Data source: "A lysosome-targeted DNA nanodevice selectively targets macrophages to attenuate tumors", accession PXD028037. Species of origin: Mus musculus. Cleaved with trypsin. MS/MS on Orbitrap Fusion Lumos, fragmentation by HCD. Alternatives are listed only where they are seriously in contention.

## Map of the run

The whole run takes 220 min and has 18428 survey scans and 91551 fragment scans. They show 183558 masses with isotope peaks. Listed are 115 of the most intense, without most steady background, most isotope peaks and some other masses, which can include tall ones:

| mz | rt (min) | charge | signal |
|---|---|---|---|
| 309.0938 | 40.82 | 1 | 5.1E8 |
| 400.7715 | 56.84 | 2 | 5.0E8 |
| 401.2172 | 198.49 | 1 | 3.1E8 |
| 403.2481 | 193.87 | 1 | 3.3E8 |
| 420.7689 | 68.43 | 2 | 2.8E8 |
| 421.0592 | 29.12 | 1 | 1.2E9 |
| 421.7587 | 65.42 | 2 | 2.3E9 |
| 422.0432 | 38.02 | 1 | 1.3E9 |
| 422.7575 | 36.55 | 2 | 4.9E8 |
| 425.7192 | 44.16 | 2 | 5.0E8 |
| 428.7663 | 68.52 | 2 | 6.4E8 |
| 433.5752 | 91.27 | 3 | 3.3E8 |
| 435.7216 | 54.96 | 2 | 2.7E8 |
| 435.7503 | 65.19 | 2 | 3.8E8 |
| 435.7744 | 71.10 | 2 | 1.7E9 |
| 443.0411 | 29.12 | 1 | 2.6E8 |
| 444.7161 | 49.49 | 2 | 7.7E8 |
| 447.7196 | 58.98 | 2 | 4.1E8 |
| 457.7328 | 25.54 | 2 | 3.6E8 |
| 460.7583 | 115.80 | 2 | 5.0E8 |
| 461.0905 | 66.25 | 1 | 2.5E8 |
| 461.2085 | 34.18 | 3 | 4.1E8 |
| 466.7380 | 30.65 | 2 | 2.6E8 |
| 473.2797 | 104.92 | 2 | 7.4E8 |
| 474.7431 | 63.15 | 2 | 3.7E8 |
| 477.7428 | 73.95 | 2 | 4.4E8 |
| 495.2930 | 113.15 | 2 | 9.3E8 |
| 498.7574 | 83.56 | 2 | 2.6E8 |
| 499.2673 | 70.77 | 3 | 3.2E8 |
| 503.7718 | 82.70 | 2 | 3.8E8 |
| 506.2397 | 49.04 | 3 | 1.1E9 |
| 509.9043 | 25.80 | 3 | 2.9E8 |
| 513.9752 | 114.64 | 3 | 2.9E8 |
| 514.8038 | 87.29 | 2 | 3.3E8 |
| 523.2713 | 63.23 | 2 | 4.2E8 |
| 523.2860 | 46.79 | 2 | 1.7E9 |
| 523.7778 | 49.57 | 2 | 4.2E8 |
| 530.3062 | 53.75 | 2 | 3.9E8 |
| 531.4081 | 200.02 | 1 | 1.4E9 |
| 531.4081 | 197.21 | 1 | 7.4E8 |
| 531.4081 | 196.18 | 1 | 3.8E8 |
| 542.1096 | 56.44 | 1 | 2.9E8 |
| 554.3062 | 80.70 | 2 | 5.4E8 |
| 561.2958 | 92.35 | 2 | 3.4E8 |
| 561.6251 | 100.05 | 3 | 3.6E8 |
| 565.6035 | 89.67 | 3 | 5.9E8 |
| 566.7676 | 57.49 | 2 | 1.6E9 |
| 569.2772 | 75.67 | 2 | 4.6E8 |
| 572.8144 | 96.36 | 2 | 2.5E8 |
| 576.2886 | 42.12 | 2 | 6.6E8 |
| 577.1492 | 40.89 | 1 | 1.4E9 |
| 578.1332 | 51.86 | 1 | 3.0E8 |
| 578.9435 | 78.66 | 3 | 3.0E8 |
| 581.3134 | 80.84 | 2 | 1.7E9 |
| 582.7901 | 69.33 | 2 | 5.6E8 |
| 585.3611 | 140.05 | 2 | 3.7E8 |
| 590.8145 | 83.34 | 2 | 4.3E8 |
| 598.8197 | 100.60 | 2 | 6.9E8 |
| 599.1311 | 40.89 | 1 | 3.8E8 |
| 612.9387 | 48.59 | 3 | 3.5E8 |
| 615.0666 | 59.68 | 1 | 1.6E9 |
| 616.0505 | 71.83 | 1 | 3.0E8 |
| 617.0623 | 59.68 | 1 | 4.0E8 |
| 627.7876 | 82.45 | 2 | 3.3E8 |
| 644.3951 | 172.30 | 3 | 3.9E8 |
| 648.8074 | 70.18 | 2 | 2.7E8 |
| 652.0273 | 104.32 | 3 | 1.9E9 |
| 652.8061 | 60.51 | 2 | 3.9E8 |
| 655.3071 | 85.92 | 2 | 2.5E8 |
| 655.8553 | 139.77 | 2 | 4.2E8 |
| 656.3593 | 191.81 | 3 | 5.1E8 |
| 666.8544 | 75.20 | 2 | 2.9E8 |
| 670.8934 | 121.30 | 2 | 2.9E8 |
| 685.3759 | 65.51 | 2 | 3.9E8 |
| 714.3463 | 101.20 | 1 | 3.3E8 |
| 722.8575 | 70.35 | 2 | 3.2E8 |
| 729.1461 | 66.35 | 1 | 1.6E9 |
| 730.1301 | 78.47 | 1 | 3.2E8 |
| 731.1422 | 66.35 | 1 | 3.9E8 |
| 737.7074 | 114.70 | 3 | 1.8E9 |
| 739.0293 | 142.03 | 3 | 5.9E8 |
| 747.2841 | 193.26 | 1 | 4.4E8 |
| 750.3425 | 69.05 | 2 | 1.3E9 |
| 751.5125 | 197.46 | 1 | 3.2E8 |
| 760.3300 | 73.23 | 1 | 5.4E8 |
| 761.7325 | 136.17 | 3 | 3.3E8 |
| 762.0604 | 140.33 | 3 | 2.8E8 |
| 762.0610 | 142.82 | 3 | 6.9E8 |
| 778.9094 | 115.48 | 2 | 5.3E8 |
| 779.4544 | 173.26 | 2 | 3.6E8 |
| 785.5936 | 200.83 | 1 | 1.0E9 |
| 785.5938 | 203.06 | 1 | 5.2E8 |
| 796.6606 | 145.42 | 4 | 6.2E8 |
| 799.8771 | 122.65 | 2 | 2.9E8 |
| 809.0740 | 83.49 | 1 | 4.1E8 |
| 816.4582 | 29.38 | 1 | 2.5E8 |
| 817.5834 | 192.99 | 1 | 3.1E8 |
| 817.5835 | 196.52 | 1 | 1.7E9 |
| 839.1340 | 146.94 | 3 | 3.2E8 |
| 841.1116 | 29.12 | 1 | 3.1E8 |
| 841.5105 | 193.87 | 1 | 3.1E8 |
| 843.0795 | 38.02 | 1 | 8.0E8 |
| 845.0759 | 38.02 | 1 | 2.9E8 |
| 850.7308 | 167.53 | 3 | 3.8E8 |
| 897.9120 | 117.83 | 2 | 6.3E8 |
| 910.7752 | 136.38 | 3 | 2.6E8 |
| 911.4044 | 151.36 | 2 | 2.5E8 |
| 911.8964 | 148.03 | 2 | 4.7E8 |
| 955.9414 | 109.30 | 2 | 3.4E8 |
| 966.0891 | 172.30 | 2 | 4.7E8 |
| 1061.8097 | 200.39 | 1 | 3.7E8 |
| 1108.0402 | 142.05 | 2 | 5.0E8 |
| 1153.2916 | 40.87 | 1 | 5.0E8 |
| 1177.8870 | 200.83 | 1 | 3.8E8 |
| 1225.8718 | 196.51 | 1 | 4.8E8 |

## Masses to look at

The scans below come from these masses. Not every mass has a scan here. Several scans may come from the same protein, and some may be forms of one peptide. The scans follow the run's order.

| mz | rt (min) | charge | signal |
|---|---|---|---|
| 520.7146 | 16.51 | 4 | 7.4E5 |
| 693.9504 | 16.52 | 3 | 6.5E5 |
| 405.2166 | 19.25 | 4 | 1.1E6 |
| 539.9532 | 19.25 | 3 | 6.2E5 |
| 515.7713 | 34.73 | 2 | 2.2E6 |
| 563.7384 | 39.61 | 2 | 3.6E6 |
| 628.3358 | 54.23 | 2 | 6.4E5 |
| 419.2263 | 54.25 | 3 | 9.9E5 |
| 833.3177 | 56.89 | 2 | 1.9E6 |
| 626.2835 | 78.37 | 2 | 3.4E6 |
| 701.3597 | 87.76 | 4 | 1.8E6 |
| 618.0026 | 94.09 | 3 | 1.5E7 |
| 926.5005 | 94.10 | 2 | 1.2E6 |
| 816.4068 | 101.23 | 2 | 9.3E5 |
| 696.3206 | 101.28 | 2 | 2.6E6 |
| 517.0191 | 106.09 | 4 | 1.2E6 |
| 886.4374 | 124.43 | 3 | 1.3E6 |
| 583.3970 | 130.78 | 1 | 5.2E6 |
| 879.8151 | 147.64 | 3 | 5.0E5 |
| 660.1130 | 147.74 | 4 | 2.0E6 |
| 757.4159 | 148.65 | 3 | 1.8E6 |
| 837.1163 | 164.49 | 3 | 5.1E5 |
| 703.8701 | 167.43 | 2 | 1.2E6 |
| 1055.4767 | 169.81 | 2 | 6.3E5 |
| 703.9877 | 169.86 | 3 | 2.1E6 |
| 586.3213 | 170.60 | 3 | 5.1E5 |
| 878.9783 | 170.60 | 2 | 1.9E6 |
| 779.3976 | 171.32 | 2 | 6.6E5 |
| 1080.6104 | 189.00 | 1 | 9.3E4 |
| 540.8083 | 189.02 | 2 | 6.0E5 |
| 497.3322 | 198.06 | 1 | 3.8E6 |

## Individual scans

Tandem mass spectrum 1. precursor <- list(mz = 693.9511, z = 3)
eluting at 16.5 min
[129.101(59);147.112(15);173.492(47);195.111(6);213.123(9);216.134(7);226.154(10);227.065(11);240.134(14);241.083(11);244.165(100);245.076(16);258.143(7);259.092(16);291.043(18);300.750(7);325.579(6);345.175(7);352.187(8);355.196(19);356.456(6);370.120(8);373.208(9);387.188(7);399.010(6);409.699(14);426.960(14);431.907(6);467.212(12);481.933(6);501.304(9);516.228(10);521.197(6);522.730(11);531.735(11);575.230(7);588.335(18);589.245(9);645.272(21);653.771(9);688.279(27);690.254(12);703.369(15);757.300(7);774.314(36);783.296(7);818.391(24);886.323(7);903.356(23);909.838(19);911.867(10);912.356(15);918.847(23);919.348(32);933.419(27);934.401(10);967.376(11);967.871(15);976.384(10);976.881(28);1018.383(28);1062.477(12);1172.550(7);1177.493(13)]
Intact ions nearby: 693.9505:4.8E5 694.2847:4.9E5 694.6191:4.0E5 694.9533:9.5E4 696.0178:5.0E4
Annotated peaks:
- 244.165: y2+
- 129.101: y1-H2O+
- 774.314: b6+
- 919.348: b15++ isotope
- 1018.383: b8+
- 933.419: y8+
- 688.279: precursor-NH3+++
- 818.391: y7+
- 903.356: b7+
- 918.847: b15++
- 645.272: b5+
- 909.838: b15-H2O++
- 355.196: y3-H2O+
- 588.335: y5+
- 259.092: int. EE
- 245.076: int. ED
- 967.871: y16-NH3++
- 147.112: y1+
- 703.369: y6+
- 240.134: b2-H2O+
- 409.699: y7++
- 1177.493: y10+
- 467.212: y8++
- 1062.477: y9+
- 531.735: y9++
- 967.376: b16++
- 522.730: y9-H2O++
- 227.065: int. ED-H2O
- 241.083: int. EE-H2O
- 976.384: y16++
- 226.154: y2-H2O+
- 516.228: b4+
- 911.867: y15++
- 501.304: y4+
- 653.771: y11++
- 589.245: y10++
- 373.208: y3+
- 352.187: y6++
- 216.134: int. SK
- 886.323: b7-NH3+
- 387.188: b3+
- 757.300: b6-NH3+
- 345.175: int. SKE
- 258.143: b2+
Interpretation: KEEEEEEDEDDDSKEPK, confident
Source protein: Chromodomain-helicase-DNA-binding protein 4 (Chd4, Q6PDQ2)

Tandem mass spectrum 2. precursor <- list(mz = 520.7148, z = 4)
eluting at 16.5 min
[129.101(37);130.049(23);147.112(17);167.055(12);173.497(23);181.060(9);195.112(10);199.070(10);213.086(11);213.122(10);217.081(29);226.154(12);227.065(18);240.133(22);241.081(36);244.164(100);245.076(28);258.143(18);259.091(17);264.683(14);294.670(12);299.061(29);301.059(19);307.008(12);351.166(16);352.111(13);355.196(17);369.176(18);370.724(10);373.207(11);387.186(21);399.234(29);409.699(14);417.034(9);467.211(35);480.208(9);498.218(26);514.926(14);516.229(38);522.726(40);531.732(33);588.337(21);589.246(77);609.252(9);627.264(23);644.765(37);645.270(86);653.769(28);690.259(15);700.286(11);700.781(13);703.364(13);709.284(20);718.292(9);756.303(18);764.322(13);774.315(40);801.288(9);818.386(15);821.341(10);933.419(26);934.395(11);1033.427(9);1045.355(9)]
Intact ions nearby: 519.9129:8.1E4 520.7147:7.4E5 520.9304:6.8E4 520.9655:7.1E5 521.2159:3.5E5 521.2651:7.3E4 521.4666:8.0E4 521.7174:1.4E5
Same neutral mass as scan 1, in a different charge state and at about the same time. The peaks in common include scan 1's y6+, y7+, y7++, y8+, y8++, y9++, y10++ and y11++.
Annotated peaks:
- 244.164: y2+
- 645.270: b5+
- 589.246: y10++
- 774.315: b6+
- 522.726: y9-H2O++
- 516.229: b4+
- 129.101: y1-H2O+
- 644.765: y11-H2O++
- 241.081: int. EE-H2O
- 467.211: y8++
- 531.732: y9++
- 217.081: int. ED-CO
- 245.076: int. ED
- 653.769: y11++
- 933.419: y8+
- 498.218: b4-H2O+
- 627.264: b5-H2O+
- 240.133: b2-H2O+
- 387.186: b3+
- 588.337: y5+
- 709.284: y12-H2O++
- 258.143: b2+
- 756.303: b6-H2O+
- 227.065: int. ED-H2O
- 369.176: b3-H2O+
- 355.196: y3-H2O+
- 147.112: y1+
- 259.091: int. EE
- 818.386: y7+
- 409.699: y7++
- 703.364: y6+
- 226.154: y2-H2O+
- 294.670: y5++
- 373.207: y3+
- 718.292: y12++
Interpretation: KEEEEEEDEDDDSKEPK, confident
Source protein: Chromodomain-helicase-DNA-binding protein 4 (Chd4, Q6PDQ2)

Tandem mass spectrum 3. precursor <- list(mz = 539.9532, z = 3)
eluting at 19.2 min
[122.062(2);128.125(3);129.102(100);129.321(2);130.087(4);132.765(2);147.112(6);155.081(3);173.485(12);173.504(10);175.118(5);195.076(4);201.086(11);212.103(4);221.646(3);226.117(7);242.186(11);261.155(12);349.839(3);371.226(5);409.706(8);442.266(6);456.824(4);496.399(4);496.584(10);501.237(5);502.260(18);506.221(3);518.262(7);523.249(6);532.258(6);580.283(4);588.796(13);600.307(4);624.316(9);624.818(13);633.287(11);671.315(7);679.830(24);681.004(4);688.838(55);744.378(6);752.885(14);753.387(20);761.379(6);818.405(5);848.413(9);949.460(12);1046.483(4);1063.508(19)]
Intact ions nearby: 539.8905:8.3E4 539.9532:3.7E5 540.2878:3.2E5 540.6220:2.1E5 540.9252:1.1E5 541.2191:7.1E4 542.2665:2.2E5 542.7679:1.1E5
Annotated peaks:
- 129.102: y1-H2O+
- 688.838: y12++
- 679.830: y12-H2O++
- 753.387: y13++ isotope
- 1063.508: y9+
- 502.260: y13+++
- 752.885: y13++
- 588.796: y10++
- 624.818: y11++ isotope
- 261.155: y2+
- 949.460: y8+
- 242.186: b2+
- 201.086: int. EA
- 633.287: y5+
- 624.316: y11++
- 848.413: y7+
- 518.262: y4+
- 761.379: y6+
- 744.378: y13-NH3++
- 147.112: y1+
- 523.249: y9-H2O++
- 442.266: b4+
- 532.258: y9++
- 501.237: y4-NH3+
- 371.226: b3+
- 1046.483: y9-NH3+
- 580.283: y10-NH3++
- 130.087: y1-NH3+
Interpretation: LKEAINTSKDQENK, confident
Source protein: Synaptosomal-associated protein 29 (Snap29, Q9ERB0)

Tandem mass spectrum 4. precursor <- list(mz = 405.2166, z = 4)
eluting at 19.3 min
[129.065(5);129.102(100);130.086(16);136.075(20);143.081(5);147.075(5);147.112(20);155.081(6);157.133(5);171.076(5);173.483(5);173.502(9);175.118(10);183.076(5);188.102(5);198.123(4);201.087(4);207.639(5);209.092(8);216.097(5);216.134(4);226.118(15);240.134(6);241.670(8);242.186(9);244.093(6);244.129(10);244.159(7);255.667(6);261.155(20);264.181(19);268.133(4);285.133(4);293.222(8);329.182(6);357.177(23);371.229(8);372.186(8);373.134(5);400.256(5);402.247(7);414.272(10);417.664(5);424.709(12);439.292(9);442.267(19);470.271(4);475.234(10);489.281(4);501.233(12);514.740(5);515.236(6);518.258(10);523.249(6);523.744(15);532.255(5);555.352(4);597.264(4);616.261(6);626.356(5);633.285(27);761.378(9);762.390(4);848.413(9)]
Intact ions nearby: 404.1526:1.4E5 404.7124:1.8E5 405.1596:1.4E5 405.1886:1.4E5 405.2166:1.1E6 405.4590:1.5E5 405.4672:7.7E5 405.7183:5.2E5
The same neutral mass as scan 3, in a different charge state and at about the same time. Recurring here: that scan's b4+, y1+, y2+, y4+, y5+, y6+, y7+ and y9++.
Annotated peaks:
- 129.102: y1-H2O+
- 633.285: y5+
- 261.155: y2+
- 147.112: y1+
- 442.267: b4+
- 130.086: y1-NH3+
- 523.744: y9-NH3++
- 424.709: y7++
- 501.233: y4-NH3+
- 414.272: a4+
- 475.234: y8++
- 244.129: y2-NH3+
- 518.258: y4+
- 848.413: y7+
- 242.186: b2+
- 761.378: y6+
- 372.186: y3-H2O+
- 371.229: b3+
- 329.182: int. KEA
- 616.261: y5-NH3+
- 523.249: y9-H2O++
- 532.255: y9++
- 373.134: int. DQE
- 555.352: b5+
Interpretation: LKEAINTSKDQENK, confident
Source protein: Synaptosomal-associated protein 29 (Snap29, Q9ERB0)

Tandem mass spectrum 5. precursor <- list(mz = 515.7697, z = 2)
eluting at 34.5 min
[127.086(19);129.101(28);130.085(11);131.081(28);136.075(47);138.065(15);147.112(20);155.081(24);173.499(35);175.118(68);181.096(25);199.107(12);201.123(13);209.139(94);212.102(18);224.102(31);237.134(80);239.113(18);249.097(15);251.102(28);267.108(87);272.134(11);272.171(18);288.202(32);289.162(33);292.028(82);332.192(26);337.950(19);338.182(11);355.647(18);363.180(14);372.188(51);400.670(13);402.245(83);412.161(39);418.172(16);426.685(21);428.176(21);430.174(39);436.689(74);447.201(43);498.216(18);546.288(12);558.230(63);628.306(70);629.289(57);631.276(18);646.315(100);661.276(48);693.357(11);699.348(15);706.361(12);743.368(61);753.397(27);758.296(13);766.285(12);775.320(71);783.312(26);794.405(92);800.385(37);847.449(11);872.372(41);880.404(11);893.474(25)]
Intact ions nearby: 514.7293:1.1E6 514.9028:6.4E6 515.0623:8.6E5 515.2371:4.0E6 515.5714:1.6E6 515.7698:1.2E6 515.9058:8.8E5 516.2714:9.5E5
Annotated peaks:
- 209.139: a2+
- 794.405: y7+
- 237.134: b2+
- 129.101: y1-H2O+
- 332.192: y3+
- 893.474: y8+
- 147.112: y1+
- 699.348: b6+
- 201.123: y2-NH3+
- 546.288: y5+
- 130.085: y1-NH3+
- 338.182: b3+
- 693.357: y6+
Interpretation: HVTFVDNAK, confident
Source protein: Ubiquitin-like modifier-activating enzyme ATG7 (Atg7, Q9D906)
Further peaks fit a co-eluting peptide: HEYQANGPEDLNR, 3+, precursor 514.90. Ions: y1+ 175.118, b2+ 267.108, y2+ 289.162, y3+ 402.245, b3+ 430.174, b4+ 558.230, y5+ 646.315, y6+ 743.368, y7+ 800.385

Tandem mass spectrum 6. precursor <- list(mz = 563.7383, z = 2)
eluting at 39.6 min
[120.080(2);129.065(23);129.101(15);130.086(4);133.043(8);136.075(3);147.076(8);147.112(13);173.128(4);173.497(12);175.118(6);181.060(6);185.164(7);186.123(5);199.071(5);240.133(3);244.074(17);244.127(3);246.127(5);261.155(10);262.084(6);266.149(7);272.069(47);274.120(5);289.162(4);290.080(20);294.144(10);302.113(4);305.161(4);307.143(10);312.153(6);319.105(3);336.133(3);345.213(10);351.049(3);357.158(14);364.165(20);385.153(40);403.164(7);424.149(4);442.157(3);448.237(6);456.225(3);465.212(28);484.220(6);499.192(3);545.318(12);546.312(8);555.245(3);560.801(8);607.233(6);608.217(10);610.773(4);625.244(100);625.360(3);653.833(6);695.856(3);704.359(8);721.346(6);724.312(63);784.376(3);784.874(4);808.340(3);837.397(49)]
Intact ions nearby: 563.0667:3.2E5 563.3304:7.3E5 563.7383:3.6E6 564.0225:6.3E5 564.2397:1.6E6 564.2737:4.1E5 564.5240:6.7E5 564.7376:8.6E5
Annotated peaks:
- 625.244: y5+
- 724.312: y6+
- 837.397: y7+
- 272.069: b2-H2O+
- 385.153: b3-H2O+
- 465.212: y4+
- 290.080: b2+
- 364.165: y3+
- 129.101: y1-H2O+
- 147.112: y1+
- 608.217: y5-NH3+
- 307.143: y2+
- 133.043: imm. C(cam)
- 403.164: b3+
- 262.084: a2+
- 484.220: b4-H2O+
- 607.233: y5-H2O+
- 274.120: int. C[+57.0215]L
- 246.127: int. C[+57.0215]L-CO
- 130.086: y1-NH3+
- 319.105: int. C[+57.0215]TG
Interpretation: EC[+57.0215]LVC[+57.0215]TGC[+57.0215]K, confident
Source protein: Four and a half LIM domains protein 3 (Fhl3, Q9R059)

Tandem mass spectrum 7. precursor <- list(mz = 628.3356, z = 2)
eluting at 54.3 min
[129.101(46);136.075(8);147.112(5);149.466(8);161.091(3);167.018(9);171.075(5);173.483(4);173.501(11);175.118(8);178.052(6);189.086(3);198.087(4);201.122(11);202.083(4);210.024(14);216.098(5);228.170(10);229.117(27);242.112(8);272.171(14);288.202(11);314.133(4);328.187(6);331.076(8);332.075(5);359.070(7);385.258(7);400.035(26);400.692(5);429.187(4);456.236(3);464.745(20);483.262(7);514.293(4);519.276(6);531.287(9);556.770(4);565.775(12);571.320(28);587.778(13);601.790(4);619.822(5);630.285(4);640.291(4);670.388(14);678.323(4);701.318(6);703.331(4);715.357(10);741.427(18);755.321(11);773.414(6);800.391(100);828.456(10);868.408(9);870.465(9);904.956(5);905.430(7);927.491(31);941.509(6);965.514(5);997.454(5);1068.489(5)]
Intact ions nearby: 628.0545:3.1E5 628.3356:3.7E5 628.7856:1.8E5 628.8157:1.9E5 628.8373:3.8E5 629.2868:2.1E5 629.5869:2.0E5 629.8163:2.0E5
Annotated peaks:
- 800.391: y7+
- 229.117: b2+
- 464.745: y8++
- 201.122: a2+
- 288.202: y2+
- 531.287: y4+
- 175.118: y1+
- 328.187: b3+
- 400.692: y7++
- 619.822: precursor-NH3++
- 703.331: y6+
- 456.236: y8-NH3++
Interpretation: DLVKPGDENLR, confident
Source protein: GRIP1-associated protein 1 (Gripap1, Q8VD04)
Further peaks fit a co-eluting peptide: GGSQGEAVGELPR, 2+, precursor 628.82. Ions: b3+ 202.083, y2+ 272.171, y5+ 571.320, y6+ 670.388, y7+ 741.427, y8+ 870.465, y9+ 927.491

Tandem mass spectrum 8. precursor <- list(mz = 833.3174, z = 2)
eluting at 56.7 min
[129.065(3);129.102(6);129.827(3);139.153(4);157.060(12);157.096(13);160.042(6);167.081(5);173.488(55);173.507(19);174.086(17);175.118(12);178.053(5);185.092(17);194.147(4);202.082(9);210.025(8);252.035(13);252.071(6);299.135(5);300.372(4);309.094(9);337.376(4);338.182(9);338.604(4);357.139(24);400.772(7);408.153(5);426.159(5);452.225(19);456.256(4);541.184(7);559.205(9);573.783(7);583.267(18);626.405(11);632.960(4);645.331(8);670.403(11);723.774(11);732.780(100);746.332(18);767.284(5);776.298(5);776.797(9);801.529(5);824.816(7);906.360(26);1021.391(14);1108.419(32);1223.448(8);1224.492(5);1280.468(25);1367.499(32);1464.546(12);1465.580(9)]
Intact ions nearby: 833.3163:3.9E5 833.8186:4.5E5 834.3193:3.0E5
Annotated peaks:
- 732.780: y12++
- 1108.419: y8+
- 1367.499: y11+
- 906.360: y6+
- 1280.468: y10+
- 357.139: int. PSGD
- 452.225: y3+
- 583.267: y4+
- 746.332: y5+
- 185.092: int. SP
- 174.086: a2+
- 1021.391: y7+
- 157.096: int. SP-CO
- 175.118: y1+
- 1464.546: y12+
- 723.774: y12-H2O++
- 338.182: y2+
- 202.082: b2+
- 776.797: y13++ isotope
- 1223.448: y9+
- 541.184: b6-NH3+
- 767.284: y13-H2O++
- 776.298: y13++
- 299.135: b3+
- 167.081: int. SP-H2O
- 426.159: b5-NH3+
Interpretation: NSPSGDSDC[+57.0215]YMNYR, confident
Source protein: Leucine-rich repeat-containing protein 25 (Lrrc25, Q8K1T1)

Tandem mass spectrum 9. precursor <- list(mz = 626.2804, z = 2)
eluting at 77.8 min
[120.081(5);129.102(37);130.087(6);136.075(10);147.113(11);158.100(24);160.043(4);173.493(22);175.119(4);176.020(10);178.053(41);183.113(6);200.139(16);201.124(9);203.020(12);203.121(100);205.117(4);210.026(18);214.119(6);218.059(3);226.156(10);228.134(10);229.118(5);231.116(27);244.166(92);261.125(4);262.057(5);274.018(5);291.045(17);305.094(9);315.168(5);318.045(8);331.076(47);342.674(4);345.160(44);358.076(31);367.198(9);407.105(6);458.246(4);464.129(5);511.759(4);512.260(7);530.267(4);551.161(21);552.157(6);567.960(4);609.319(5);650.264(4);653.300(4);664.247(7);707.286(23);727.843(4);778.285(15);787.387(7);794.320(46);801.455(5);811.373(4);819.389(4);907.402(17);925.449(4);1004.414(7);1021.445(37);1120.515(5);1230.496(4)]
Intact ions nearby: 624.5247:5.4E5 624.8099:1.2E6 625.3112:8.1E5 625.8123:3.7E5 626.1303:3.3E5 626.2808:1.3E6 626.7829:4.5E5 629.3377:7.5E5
Annotated peaks:
- 203.121: a2+
- 244.166: y2+
- 794.320: y7+
- 345.160: b3+
- 129.102: y1-H2O+
- 1021.445: y9+
- 231.116: b2+
- 707.286: y6+
- 907.402: y8+
- 200.139: int. NL-CO
- 147.113: y1+
- 226.156: y2-H2O+
- 228.134: int. NL
- 201.124: int. LS
- 305.094: int. SGC[+57.0215]
- 1004.414: y9-NH3+
- 214.119: int. VN
- 407.105: int. C[+57.0215]MD
- 130.087: y1-NH3+
- 183.113: int. LS-H2O
- 464.129: int. GC[+57.0215]MD
- 315.168: int. NLS
- 1120.515: y10+
- 650.264: y5+
- 458.246: b4+
- 218.059: int. GC[+57.0215]
Interpretation: MVNLSGC[+57.0215]MDPK, confident
Source protein: Ubiquitin-like modifier-activating enzyme ATG7 (Atg7, Q9D906)

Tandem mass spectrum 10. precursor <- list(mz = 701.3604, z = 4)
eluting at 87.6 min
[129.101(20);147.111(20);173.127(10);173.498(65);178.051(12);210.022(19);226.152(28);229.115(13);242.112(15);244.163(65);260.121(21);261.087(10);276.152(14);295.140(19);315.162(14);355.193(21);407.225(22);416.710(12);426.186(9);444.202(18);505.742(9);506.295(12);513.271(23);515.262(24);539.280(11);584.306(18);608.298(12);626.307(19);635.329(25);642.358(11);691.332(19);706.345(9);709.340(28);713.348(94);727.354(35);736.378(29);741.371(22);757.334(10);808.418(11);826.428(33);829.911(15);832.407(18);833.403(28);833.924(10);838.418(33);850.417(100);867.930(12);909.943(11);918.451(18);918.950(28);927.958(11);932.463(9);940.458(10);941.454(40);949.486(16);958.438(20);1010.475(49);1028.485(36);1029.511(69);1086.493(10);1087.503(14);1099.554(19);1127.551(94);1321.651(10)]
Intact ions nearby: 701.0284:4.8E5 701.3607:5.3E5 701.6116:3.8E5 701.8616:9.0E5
Annotated peaks:
- 850.417: y7+
- 1127.551: b10+
- 713.348: b6+
- 244.163: y2+
- 1010.475: b9-H2O+
- 941.454: b8+
- 1028.485: b9+
- 826.428: b7+
- 838.418: y15++
- 736.378: y6+
- 226.152: y2-H2O+
- 918.950: b17-H2O++ isotope
- 635.329: y5+
- 513.271: b4+
- 407.225: y3+
- 741.371: b13++
- 355.193: int. PKE
- 147.111: y1+
- 129.101: y1-H2O+
- 1099.554: a10+
- 626.307: int. PKEPSS
- 444.202: int. VNTE
- 832.407: y7-H2O+
- 918.451: b17-H2O++
- 584.306: b5+
- 949.486: y8+
- 829.911: y15-NH3++
- 315.162: int. TVN
- 229.115: int. LD
- 416.710: y7-H2O++
- 867.930: b16-H2O++
- 506.295: y4+
- 808.418: b7-H2O+
- 1321.651: y12+
- 505.742: b9-H2O++
- 932.463: y8-NH3+
Interpretation: RLQDAELDSVPKEPSSTVNTEVYPK, confident
Source protein: Synaptosomal-associated protein 29 (Snap29, Q9ERB0)

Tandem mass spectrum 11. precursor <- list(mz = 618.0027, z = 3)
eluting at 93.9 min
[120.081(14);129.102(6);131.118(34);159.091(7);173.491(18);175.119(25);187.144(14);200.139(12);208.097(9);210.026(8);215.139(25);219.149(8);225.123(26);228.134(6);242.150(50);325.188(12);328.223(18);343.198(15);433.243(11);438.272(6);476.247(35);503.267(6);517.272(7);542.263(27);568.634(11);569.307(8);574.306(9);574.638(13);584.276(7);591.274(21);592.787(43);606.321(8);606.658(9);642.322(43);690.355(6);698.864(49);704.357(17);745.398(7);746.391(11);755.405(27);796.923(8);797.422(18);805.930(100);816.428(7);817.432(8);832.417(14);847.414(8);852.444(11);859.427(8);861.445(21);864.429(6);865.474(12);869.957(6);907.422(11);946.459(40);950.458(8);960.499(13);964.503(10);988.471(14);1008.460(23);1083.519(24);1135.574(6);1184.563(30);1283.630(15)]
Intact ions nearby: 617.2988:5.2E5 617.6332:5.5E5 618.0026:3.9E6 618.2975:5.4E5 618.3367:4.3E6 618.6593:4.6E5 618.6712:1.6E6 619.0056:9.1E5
Annotated peaks:
- 805.930: y14++
- 242.150: b2+
- 698.864: y12++
- 592.787: y10++
- 642.322: y11++
- 946.459: y8+
- 476.247: y4+
- 1184.563: y10+
- 542.263: y9++
- 755.405: y13++
- 225.123: b2-NH3+
- 215.139: int. TL
- 175.119: y1+
- 1083.519: y9+
- 591.274: y5+
- 861.445: y15-NH3++
- 328.223: int. TLI
- 797.422: y14-NH3++
- 704.357: y6+
- 1283.630: y11+
- 343.198: b3+
- 832.417: y7+
- 187.144: int. TL-CO
- 325.188: b3-H2O+
- 796.923: y14-H2O++
- 584.276: y10-NH3++
- 690.355: y12-NH3++
- 869.957: y15++
- 438.272: b4-H2O+
Interpretation: LQTLIVTHNQLDSVDR, confident
Source protein: Leucine-rich repeat-containing protein 25 (Lrrc25, Q8K1T1)

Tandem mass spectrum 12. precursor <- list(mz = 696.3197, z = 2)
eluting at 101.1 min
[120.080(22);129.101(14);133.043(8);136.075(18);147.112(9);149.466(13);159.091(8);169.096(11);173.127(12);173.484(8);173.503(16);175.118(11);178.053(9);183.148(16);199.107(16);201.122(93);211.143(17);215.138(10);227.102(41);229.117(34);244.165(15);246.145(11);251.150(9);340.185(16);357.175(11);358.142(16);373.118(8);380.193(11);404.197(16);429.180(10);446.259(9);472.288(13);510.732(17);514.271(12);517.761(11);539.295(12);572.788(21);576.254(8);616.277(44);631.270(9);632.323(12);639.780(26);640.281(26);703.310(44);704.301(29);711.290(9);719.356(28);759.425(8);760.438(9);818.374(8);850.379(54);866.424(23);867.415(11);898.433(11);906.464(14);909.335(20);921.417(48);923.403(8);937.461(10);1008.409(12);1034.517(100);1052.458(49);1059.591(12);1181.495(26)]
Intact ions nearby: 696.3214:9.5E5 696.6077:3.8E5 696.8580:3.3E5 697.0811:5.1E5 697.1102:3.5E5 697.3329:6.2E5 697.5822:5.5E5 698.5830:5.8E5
Annotated peaks:
- 850.379: y7+
- 1052.458: y9+
- 921.417: y8+
- 703.310: y6+
- 616.277: y5+
- 1181.495: y10+
- 640.281: y11++ isotope
- 639.780: y11++
- 120.080: imm. F
- 211.143: b2+
- 340.185: b3+
- 358.142: int. PEM
- 183.148: a2+
- 404.197: y3+
- 244.165: y2+
- 129.101: y1-H2O+
- 429.180: int. PEMA
- 147.112: y1+
- 631.270: y11-NH3++
- 133.043: imm. C(cam)
- 576.254: int. PEMAF
- 373.118: int. PDC[+57.0215]
Interpretation: LPEMAFSPDC[+57.0215]PK, confident
Source protein: Ubiquitin-like modifier-activating enzyme ATG7 (Atg7, Q9D906)
Further peaks fit a co-eluting peptide: DIQPAFSADDIAK, 2+, precursor 695.85. Ions: b2+ 229.117, b3+ 357.175, y4+ 446.259, y6+ 632.323, y7+ 719.356, y8+ 866.424, y9+ 937.461, y10+ 1034.517

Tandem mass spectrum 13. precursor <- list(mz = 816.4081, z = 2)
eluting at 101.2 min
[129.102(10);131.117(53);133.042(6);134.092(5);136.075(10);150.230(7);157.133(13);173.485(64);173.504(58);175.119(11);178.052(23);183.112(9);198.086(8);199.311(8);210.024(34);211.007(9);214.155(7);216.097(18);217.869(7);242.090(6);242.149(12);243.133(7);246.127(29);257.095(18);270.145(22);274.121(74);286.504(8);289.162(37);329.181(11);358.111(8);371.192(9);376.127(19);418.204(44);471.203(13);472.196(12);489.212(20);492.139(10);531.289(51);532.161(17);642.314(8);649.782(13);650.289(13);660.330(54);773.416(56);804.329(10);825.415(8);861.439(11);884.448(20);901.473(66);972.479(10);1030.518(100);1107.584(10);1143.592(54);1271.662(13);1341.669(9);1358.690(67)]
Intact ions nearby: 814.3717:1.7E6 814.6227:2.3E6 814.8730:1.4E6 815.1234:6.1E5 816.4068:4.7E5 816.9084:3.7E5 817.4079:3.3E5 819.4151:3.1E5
Annotated peaks:
- 1030.518: y8+
- 274.121: b2+
- 1358.690: y11+
- 901.473: y7+
- 773.416: y6+
- 1143.592: y9+
- 660.330: y5+
- 531.289: y4+
- 418.204: y3+
- 289.162: y2+
- 246.127: a2+
- 489.212: b4+
- 884.448: y7-NH3+
- 376.127: int. C[+57.0215]SQ
- 216.097: int. SQ
- 471.203: b4-H2O+
- 1271.662: y10+
- 242.149: int. QL
- 329.181: int. SQL
- 175.119: y1+
- 972.479: b8+
- 371.192: int. QLE
- 1341.669: y11-NH3+
- 642.314: y5-H2O+
- 198.086: int. SQ-H2O
- 214.155: int. QL-CO
- 243.133: int. LE
- 133.042: imm. C(cam)
Interpretation: LC[+57.0215]SQLEQLELENR, confident
Source protein: GRIP1-associated protein 1 (Gripap1, Q8VD04)

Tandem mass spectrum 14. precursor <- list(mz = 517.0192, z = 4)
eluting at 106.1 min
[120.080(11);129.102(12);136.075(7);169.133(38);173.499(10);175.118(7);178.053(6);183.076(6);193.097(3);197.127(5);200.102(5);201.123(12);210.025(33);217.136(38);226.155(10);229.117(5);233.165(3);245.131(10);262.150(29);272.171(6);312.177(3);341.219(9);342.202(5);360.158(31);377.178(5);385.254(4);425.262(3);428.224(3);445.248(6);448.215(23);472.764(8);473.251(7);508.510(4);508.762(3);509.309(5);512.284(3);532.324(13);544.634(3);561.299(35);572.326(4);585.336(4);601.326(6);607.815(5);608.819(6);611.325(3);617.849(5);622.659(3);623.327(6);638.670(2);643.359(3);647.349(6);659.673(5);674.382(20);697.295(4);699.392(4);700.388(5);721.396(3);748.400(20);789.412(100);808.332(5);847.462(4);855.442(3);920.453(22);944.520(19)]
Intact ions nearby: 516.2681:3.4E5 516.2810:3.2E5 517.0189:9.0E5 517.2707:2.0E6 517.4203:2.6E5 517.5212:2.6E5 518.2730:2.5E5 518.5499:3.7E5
Annotated peaks:
- 748.400: y6+
- 944.520: y8+
- 532.324: y4+
- 120.080: imm. F
- 472.764: y8++
- 175.118: y1+
- 647.349: y5+
- 272.171: y2+
- 183.076: b2-NH3+
- 200.102: b2+
- 847.462: y7+
- 385.254: y3+
- 699.392: y12++
- 585.336: y10++
- 544.634: y14+++
- 622.659: y16+++
- 512.284: y13+++
Interpretation: AQM[+15.9949]SPHDIPKPVTDFLPR, confident
Source protein: Leucine-rich repeat-containing protein 25 (Lrrc25, Q8K1T1)
Further peaks fit a co-eluting peptide: LMDLLADSR, 2+, precursor 517.27. Ions: b2+ 245.131, y2+ 262.150, b3+ 360.158, y3+ 377.178, y4+ 448.215, y5+ 561.299, y6+ 674.382, y7+ 789.412, y8+ 920.453

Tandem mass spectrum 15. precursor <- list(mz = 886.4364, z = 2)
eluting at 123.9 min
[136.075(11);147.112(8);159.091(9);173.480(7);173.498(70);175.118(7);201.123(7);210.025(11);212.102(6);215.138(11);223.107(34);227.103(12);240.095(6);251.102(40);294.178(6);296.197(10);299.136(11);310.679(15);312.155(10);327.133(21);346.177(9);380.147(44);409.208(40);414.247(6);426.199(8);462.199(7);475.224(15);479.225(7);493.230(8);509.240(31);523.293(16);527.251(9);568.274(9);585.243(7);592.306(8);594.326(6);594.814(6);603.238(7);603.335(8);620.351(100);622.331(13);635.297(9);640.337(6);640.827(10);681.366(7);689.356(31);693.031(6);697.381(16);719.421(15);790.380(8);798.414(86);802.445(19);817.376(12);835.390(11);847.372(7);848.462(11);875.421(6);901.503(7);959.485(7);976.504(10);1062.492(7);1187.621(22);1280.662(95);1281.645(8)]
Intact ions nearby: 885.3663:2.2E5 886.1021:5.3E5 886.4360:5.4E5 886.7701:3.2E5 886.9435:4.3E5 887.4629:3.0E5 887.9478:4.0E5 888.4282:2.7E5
Annotated peaks: none
Interpretation: no peptide assigned

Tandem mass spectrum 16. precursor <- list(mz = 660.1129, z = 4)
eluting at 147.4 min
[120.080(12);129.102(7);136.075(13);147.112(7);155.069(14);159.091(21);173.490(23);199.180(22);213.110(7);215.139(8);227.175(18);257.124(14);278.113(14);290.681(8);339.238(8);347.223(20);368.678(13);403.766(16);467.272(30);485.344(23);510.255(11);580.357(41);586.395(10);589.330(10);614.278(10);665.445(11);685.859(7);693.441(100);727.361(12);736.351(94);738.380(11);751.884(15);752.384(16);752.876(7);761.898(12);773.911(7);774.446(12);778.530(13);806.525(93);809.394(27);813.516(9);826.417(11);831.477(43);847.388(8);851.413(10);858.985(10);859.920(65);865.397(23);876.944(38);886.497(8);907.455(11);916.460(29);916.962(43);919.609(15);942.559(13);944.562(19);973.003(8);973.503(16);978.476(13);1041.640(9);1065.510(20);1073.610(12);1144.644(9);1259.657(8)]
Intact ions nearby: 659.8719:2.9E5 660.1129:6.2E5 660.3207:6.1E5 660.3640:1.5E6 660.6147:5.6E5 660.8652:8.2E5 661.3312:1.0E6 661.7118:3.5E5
Annotated peaks:
- 693.441: b6+
- 806.525: b7+
- 859.920: y16++
- 831.477: y8+
- 916.962: y17++ isotope
- 580.357: b5+
- 467.272: b4+
- 916.460: y17++
- 809.394: y15++
- 485.344: y4+
- 199.180: int. LL-CO
- 347.223: b6++
- 944.562: y9+
- 227.175: int. LL
- 403.766: b7++
- 752.384: y14++ isotope
- 973.503: y18++ isotope
- 751.884: y14++
- 919.609: b8+
- 778.530: a7+
- 1073.610: y10+
- 774.446: y7+
- 907.455: y17-H2O++
- 665.445: a6+
- 586.395: y5+
- 851.413: y16-NH3++
- 1144.644: y11+
- 1259.657: y12+
- 973.003: y18++
- 215.139: int. LT
- 290.681: b5++
- 339.238: int. PLK
- 129.102: y1-H2O+
- 147.112: y1+
- 773.911: b14-H2O++
- 685.859: y13-NH3++
Interpretation: RPNVLLLLTDDQDAELGGMTPLKK, confident
Source protein: N-acetylglucosamine-6-sulfatase (Gns, Q8BFR4)

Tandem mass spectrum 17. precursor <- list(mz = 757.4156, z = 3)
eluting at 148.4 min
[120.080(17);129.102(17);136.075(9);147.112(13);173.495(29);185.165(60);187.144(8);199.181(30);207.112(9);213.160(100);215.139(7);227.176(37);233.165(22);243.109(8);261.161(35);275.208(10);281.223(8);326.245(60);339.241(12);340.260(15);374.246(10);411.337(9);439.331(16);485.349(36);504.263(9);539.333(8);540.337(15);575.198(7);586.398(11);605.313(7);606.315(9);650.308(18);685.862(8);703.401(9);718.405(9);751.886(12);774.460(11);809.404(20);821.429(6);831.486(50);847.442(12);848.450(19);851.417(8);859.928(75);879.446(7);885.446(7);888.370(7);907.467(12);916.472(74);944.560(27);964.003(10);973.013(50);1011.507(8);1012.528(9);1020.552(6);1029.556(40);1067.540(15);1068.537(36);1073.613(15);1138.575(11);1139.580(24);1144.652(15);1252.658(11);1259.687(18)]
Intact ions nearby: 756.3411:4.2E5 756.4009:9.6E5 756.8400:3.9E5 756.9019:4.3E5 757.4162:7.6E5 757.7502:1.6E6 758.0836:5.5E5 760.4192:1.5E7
Relative to scan 16, the neutral mass is about 367.20 Da lighter. Recurring here: that scan's y9+, y10+, y11+, y14++, y15++, y16++, y17++ and y18++. Shifted by that mass: scan 16's b5+ to 213.160 (b2+ here), b6+ to 326.245 (b3+ here), b7+ to 439.331 (b4+ here).
Annotated peaks:
- 213.160: b2+
- 859.928: y16++
- 916.472: y17++
- 326.245: b3+
- 185.165: a2+
- 973.013: y18++
- 831.486: y8+
- 1029.556: y19++
- 227.176: int. LL
- 485.349: y4+
- 199.181: int. LL-CO
- 944.560: y9+
- 809.404: y15++
- 1259.687: y12+
- 129.102: y1-H2O+
- 439.331: b4+
- 1144.652: y11+
- 340.260: int. LLL
- 1073.613: y10+
- 147.112: y1+
- 751.886: y14++
- 907.467: y17-H2O++
- 339.241: int. PLK
- 774.460: y7+
- 586.398: y5+
- 964.003: y18-H2O++
- 275.208: y2+
- 411.337: a4+
- 187.144: int. LT-CO
- 851.417: y16-NH3++
- 685.862: y13-NH3++
- 215.139: int. LT
- 1020.552: y19-H2O++
Interpretation: VLLLLTDDQDAELGGMTPLKK, confident
Source protein: N-acetylglucosamine-6-sulfatase (Gns, Q8BFR4)

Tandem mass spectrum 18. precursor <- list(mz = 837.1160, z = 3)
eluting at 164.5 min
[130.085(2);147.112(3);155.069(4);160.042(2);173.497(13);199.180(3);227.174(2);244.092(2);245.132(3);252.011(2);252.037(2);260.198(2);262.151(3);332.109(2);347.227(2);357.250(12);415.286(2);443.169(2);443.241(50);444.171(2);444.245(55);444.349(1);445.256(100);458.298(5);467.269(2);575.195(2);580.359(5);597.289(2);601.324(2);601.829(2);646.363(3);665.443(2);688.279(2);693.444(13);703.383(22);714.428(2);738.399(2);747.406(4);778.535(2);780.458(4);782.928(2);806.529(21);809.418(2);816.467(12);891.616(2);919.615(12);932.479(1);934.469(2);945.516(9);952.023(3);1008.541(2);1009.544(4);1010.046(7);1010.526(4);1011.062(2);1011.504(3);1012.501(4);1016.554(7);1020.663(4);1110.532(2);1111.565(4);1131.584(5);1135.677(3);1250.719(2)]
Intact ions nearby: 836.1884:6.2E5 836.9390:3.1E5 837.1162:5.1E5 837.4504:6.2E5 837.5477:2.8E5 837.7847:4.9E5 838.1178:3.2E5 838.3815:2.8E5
Compared with scan 16, the neutral mass is about 128.10 Da lighter. Shared peaks include scan 16's b4+, b5+, b6+, b6++, b7+, b8+ and y1+. Moved by the same mass: that scan's y4+ to 357.250 (y3+ here), y5+ to 458.298 (y4+ here), y7+ to 646.363 (y6+ here), y8+ to 703.383 (y7+ here), y9+ to 816.467 (y8+ here).
Annotated peaks:
- 703.383: y7+
- 806.529: b7+
- 693.444: b6+
- 357.250: y3+
- 919.615: b8+
- 816.467: y8+
- 945.516: y9+
- 1016.554: y10+
- 458.298: y4+
- 1131.584: y11+
- 580.359: b5+
- 1020.663: b9+
- 747.406: b13++
- 646.363: y6+
- 1135.677: b10+
- 147.112: y1+
- 891.616: a8+
- 778.535: a7+
- 1250.719: b11+
- 782.928: b14++
- 260.198: y2+
- 332.109: int. TDD
- 347.227: b6++
- 738.399: b13-H2O++
- 467.269: b4+
- 130.085: y1-NH3+
Interpretation: RPNVLLLLTDDQDAELGGMTPLK, confident
Source protein: N-acetylglucosamine-6-sulfatase (Gns, Q8BFR4)

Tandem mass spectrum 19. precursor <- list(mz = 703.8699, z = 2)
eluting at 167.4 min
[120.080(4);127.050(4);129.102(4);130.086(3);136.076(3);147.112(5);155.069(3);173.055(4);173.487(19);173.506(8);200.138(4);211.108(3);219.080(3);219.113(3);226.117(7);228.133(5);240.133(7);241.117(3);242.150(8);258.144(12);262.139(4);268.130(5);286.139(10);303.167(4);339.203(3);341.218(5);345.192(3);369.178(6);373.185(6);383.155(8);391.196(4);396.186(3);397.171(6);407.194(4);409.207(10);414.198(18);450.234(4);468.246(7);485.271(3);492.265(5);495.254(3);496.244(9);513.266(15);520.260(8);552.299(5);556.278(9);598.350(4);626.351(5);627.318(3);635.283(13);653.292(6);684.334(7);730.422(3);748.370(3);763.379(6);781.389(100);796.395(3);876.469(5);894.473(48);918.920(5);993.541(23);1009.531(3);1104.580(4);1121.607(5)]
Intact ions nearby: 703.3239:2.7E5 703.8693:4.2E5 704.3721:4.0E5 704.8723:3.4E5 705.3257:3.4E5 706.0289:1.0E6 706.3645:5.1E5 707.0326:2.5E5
Annotated peaks:
- 781.389: y7+
- 894.473: y8+
- 993.541: y9+
- 414.198: b4+
- 513.266: b5+
- 635.283: int. PGAFFD
- 258.144: a3+
- 409.207: y3+
- 286.139: b3+
- 556.278: y4+
- 496.244: b5-NH3+
- 242.150: int. LQ
- 226.117: int. PGA
- 684.334: y6+
- 397.171: b4-NH3+
- 373.185: int. PGAF
- 763.379: y7-H2O+
- 147.112: y1+
- 268.130: b3-H2O+
- 341.218: int. LQV
- 228.133: int. QV
- 552.299: y10-H2O++
- 626.351: b6+
- 876.469: y8-H2O+
- 1121.607: y10+
- 173.055: b2+
- 1104.580: y10-NH3+
- 391.196: y7++
- 200.138: int. QV-CO
- 262.139: y2+
- 129.102: y1-H2O+
- 120.080: imm. F
- 627.318: y5+
- 485.271: a5+
- 339.203: int. LPGA
- 219.113: int. AF
- 396.186: b4-H2O+
- 495.254: b5-H2O+
- 130.086: y1-NH3+
Interpretation: N[+0.9840]GLQVLPGAFFDK, confident
Source protein: Leucine-rich repeat-containing protein 25 (Lrrc25, Q8K1T1)

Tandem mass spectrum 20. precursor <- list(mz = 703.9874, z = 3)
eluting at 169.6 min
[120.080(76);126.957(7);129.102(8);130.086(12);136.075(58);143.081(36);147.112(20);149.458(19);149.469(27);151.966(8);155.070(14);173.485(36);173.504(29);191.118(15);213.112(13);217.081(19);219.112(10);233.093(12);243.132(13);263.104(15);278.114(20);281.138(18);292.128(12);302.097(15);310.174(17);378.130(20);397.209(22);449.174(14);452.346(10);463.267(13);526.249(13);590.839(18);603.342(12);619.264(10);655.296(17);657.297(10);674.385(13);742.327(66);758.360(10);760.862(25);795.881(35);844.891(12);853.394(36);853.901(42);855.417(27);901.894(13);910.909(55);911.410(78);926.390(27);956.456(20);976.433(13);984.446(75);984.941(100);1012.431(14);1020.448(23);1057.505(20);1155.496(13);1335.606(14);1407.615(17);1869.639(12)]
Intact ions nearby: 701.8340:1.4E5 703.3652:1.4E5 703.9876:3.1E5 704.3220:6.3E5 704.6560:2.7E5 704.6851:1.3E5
Annotated peaks:
- 984.941: y17++ isotope
- 911.410: y16++ isotope
- 120.080: imm. F
- 984.446: y17++
- 742.327: y6+
- 136.075: imm. Y
- 910.909: y16++
- 853.901: y15++ isotope
- 143.081: b2+
- 853.394: y15++
- 795.881: y14++
- 926.390: b9+
- 855.417: y7+
- 397.209: y3+
- 956.456: y8+
- 378.130: int. FDD
- 147.112: y1+
- 217.081: int. DT
- 310.174: y2+
- 655.296: y5+
- 263.104: int. FD
- 191.118: int. AF-CO
- 302.097: int. DDA
- 1335.606: y11+
- 901.894: y16-H2O++
- 526.249: y4+
- 844.891: y15-NH3++
- 130.086: y1-NH3+
- 219.112: int. AF
- 129.102: y1-H2O+
Interpretation: AAFDDAIAELDTLSEESYK with a sodium ion in place of a proton (+21.982 Da); the site is not settled, fairly confident
Source protein: 14-3-3 protein epsilon (Ywhae, P62259)

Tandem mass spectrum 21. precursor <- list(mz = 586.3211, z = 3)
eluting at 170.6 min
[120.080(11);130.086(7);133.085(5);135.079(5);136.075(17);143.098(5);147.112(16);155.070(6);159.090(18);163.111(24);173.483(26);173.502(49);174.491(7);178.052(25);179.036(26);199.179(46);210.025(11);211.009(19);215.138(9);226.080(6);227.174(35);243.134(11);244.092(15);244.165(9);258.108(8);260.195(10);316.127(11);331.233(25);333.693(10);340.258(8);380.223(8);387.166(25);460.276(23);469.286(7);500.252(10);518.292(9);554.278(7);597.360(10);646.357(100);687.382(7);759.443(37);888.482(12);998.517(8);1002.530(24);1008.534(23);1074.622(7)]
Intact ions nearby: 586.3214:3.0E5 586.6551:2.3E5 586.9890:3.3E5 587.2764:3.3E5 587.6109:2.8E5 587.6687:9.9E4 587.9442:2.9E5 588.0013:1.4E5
Annotated peaks:
- 646.357: y5+
- 199.179: a2+
- 759.443: y6+
- 227.174: b2+
- 331.233: y3+
- 387.166: int. WEA
- 1002.530: y8+
- 460.276: y4+
- 159.090: imm. W
- 147.112: y1+
- 244.092: int. NE
- 888.482: y7+
- 243.134: int. LE
- 316.127: int. WE
- 500.252: int. IWEA
- 260.195: y2+
- 597.360: b5+
- 215.138: int. LE-CO
- 380.223: y6++
- 258.108: int. EQ
- 998.517: b9+
- 340.258: b3+
- 130.086: y1-NH3+
- 226.080: int. NE-H2O
Interpretation: LLLEQSANEIWEAIK, confident
Source protein: Ubiquitin-like modifier-activating enzyme ATG7 (Atg7, Q9D906)

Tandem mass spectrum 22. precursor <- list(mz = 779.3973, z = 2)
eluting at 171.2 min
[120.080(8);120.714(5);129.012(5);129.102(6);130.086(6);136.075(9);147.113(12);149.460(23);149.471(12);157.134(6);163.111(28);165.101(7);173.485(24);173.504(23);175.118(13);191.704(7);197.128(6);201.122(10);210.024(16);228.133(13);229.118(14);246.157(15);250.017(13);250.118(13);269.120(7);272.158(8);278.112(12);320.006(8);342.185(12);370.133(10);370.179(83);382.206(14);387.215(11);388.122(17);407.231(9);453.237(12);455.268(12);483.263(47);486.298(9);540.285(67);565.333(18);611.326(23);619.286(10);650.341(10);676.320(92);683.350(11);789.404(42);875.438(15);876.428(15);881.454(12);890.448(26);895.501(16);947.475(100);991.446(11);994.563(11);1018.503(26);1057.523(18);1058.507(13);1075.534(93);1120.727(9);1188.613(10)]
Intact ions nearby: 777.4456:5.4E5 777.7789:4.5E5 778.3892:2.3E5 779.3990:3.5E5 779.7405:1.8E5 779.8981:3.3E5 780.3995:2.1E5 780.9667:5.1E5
Annotated peaks:
- 947.475: y9+
- 1075.534: y11+
- 676.320: y6+
- 370.179: b3+
- 540.285: b5+
- 483.263: b4+
- 789.404: y7+
- 1018.503: y10+
- 890.448: y8+
- 611.326: b6+
- 1057.523: y11-H2O+
- 246.157: y2+
- 175.118: y1+
- 1058.507: y11-NH3+
- 342.185: a3+
- 455.268: a4+
- 1188.613: y12+
- 650.341: b7-H2O+
- 272.158: int. GTL
Interpretation: C[+39.9949]LLLGAGTLGC[+57.0215]NVAR, leaning
Source protein: Ubiquitin-like modifier-activating enzyme ATG7 (Atg7, Q9D906), if the peptide is right

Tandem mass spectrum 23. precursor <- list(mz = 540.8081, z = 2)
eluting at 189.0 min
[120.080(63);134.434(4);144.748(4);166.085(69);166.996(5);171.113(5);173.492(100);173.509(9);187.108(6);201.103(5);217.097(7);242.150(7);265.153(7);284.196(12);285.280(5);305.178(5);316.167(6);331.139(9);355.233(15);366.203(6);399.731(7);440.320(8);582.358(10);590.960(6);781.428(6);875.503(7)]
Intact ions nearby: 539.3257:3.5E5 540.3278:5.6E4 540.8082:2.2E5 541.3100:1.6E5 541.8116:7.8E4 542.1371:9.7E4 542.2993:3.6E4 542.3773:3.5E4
Annotated peaks:
- 166.085: y1+
- 120.080: imm. F
- 355.233: b4+
- 284.196: b3+
- 582.358: b6+
- 265.153: y2+
- 242.150: int. GLA
- 187.108: int. SV
- 171.113: b2+
Interpretation: LGLALNFSVF, confident
Source protein: 14-3-3 protein epsilon (Ywhae, P62259) (or a close relative)

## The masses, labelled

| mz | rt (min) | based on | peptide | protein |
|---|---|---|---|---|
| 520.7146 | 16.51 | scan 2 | KEEEEEEDEDDDSKEPK | Chd4 |
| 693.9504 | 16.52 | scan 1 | KEEEEEEDEDDDSKEPK | Chd4 |
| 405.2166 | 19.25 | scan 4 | LKEAINTSKDQENK | Snap29 |
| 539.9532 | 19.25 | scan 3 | LKEAINTSKDQENK | Snap29 |
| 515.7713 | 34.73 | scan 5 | HVTFVDNAK | Atg7 |
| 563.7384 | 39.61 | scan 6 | EC[+57.0215]LVC[+57.0215]TGC[+57.0215]K | Fhl3 |
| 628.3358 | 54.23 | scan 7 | DLVKPGDENLR | Gripap1 |
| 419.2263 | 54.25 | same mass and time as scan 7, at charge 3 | DLVKPGDENLR | Gripap1 |
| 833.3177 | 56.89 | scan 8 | NSPSGDSDC[+57.0215]YMNYR | Lrrc25 |
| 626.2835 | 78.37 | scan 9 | MVNLSGC[+57.0215]MDPK | Atg7 |
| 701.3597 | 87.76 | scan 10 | RLQDAELDSVPKEPSSTVNTEVYPK | Snap29 |
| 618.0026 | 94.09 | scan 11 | LQTLIVTHNQLDSVDR | Lrrc25 |
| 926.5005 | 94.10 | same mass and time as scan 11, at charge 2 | LQTLIVTHNQLDSVDR | Lrrc25 |
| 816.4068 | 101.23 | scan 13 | LC[+57.0215]SQLEQLELENR | Gripap1 |
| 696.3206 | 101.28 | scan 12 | LPEMAFSPDC[+57.0215]PK | Atg7 |
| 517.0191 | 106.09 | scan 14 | AQM[+15.9949]SPHDIPKPVTDFLPR | Lrrc25 |
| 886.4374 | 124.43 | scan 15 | not assigned | - |
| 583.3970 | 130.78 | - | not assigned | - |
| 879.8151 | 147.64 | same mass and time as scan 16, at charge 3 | RPNVLLLLTDDQDAELGGMTPLKK | Gns |
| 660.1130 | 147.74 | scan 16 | RPNVLLLLTDDQDAELGGMTPLKK | Gns |
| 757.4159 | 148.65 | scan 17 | VLLLLTDDQDAELGGMTPLKK | Gns |
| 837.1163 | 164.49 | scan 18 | RPNVLLLLTDDQDAELGGMTPLK | Gns |
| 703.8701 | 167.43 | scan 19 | N[+0.9840]GLQVLPGAFFDK | Lrrc25 |
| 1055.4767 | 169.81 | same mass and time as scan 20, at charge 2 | AAFDDAIAELDTLSEESYK plus a sodium ion in place of a proton (+21.982 Da), site not determined | Ywhae |
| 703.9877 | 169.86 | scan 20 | AAFDDAIAELDTLSEESYK, carrying a sodium ion in place of a proton (+21.982 Da) at an undetermined site | Ywhae |
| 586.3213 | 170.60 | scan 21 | LLLEQSANEIWEAIK | Atg7 |
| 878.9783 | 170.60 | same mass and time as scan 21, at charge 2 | LLLEQSANEIWEAIK | Atg7 |
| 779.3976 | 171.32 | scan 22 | C[+39.9949]LLLGAGTLGC[+57.0215]NVAR (uncertain) | Atg7, if the peptide is right |
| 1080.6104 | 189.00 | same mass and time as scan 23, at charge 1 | LGLALNFSVF | Ywhae (or a close relative) |
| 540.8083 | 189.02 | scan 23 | LGLALNFSVF | Ywhae (or a close relative) |
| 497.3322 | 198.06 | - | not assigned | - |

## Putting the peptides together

- Scans 3, 4 and 10: 2 peptides of Synaptosomal-associated protein 29 (Snap29, Q9ERB0). These scans cover residues 146-159 and 169-193 of its 260 residues.
- Scans 5, 9, 12 and 21: 4 peptides of Ubiquitin-like modifier-activating enzyme ATG7 (Atg7, Q9D906). These scans cover residues 99-113, 285-296, 312-322 and 377-385 of its 698 residues. Scan 22 may belong here too.
- Scans 7 and 13: 2 peptides of GRIP1-associated protein 1 (Gripap1, Q8VD04). These scans cover residues 103-115 and 744-754 of its 806 residues.
- Scans 8, 11, 14 and 19: 4 peptides of Leucine-rich repeat-containing protein 25 (Lrrc25, Q8K1T1). These scans cover residues 75-87, 91-106, 208-225 and 266-279 of its 297 residues.
- Scans 16, 17 and 18: 3 peptides of N-acetylglucosamine-6-sulfatase (Gns, Q8BFR4). These scans cover residues 38-61 of its 544 residues.
- Scans 20 and 23: 2 peptides of 14-3-3 protein epsilon (Ywhae, P62259). These scans cover residues 171-180 and 197-215 of its 255 residues. 1 of the peptides could also come from a close relative.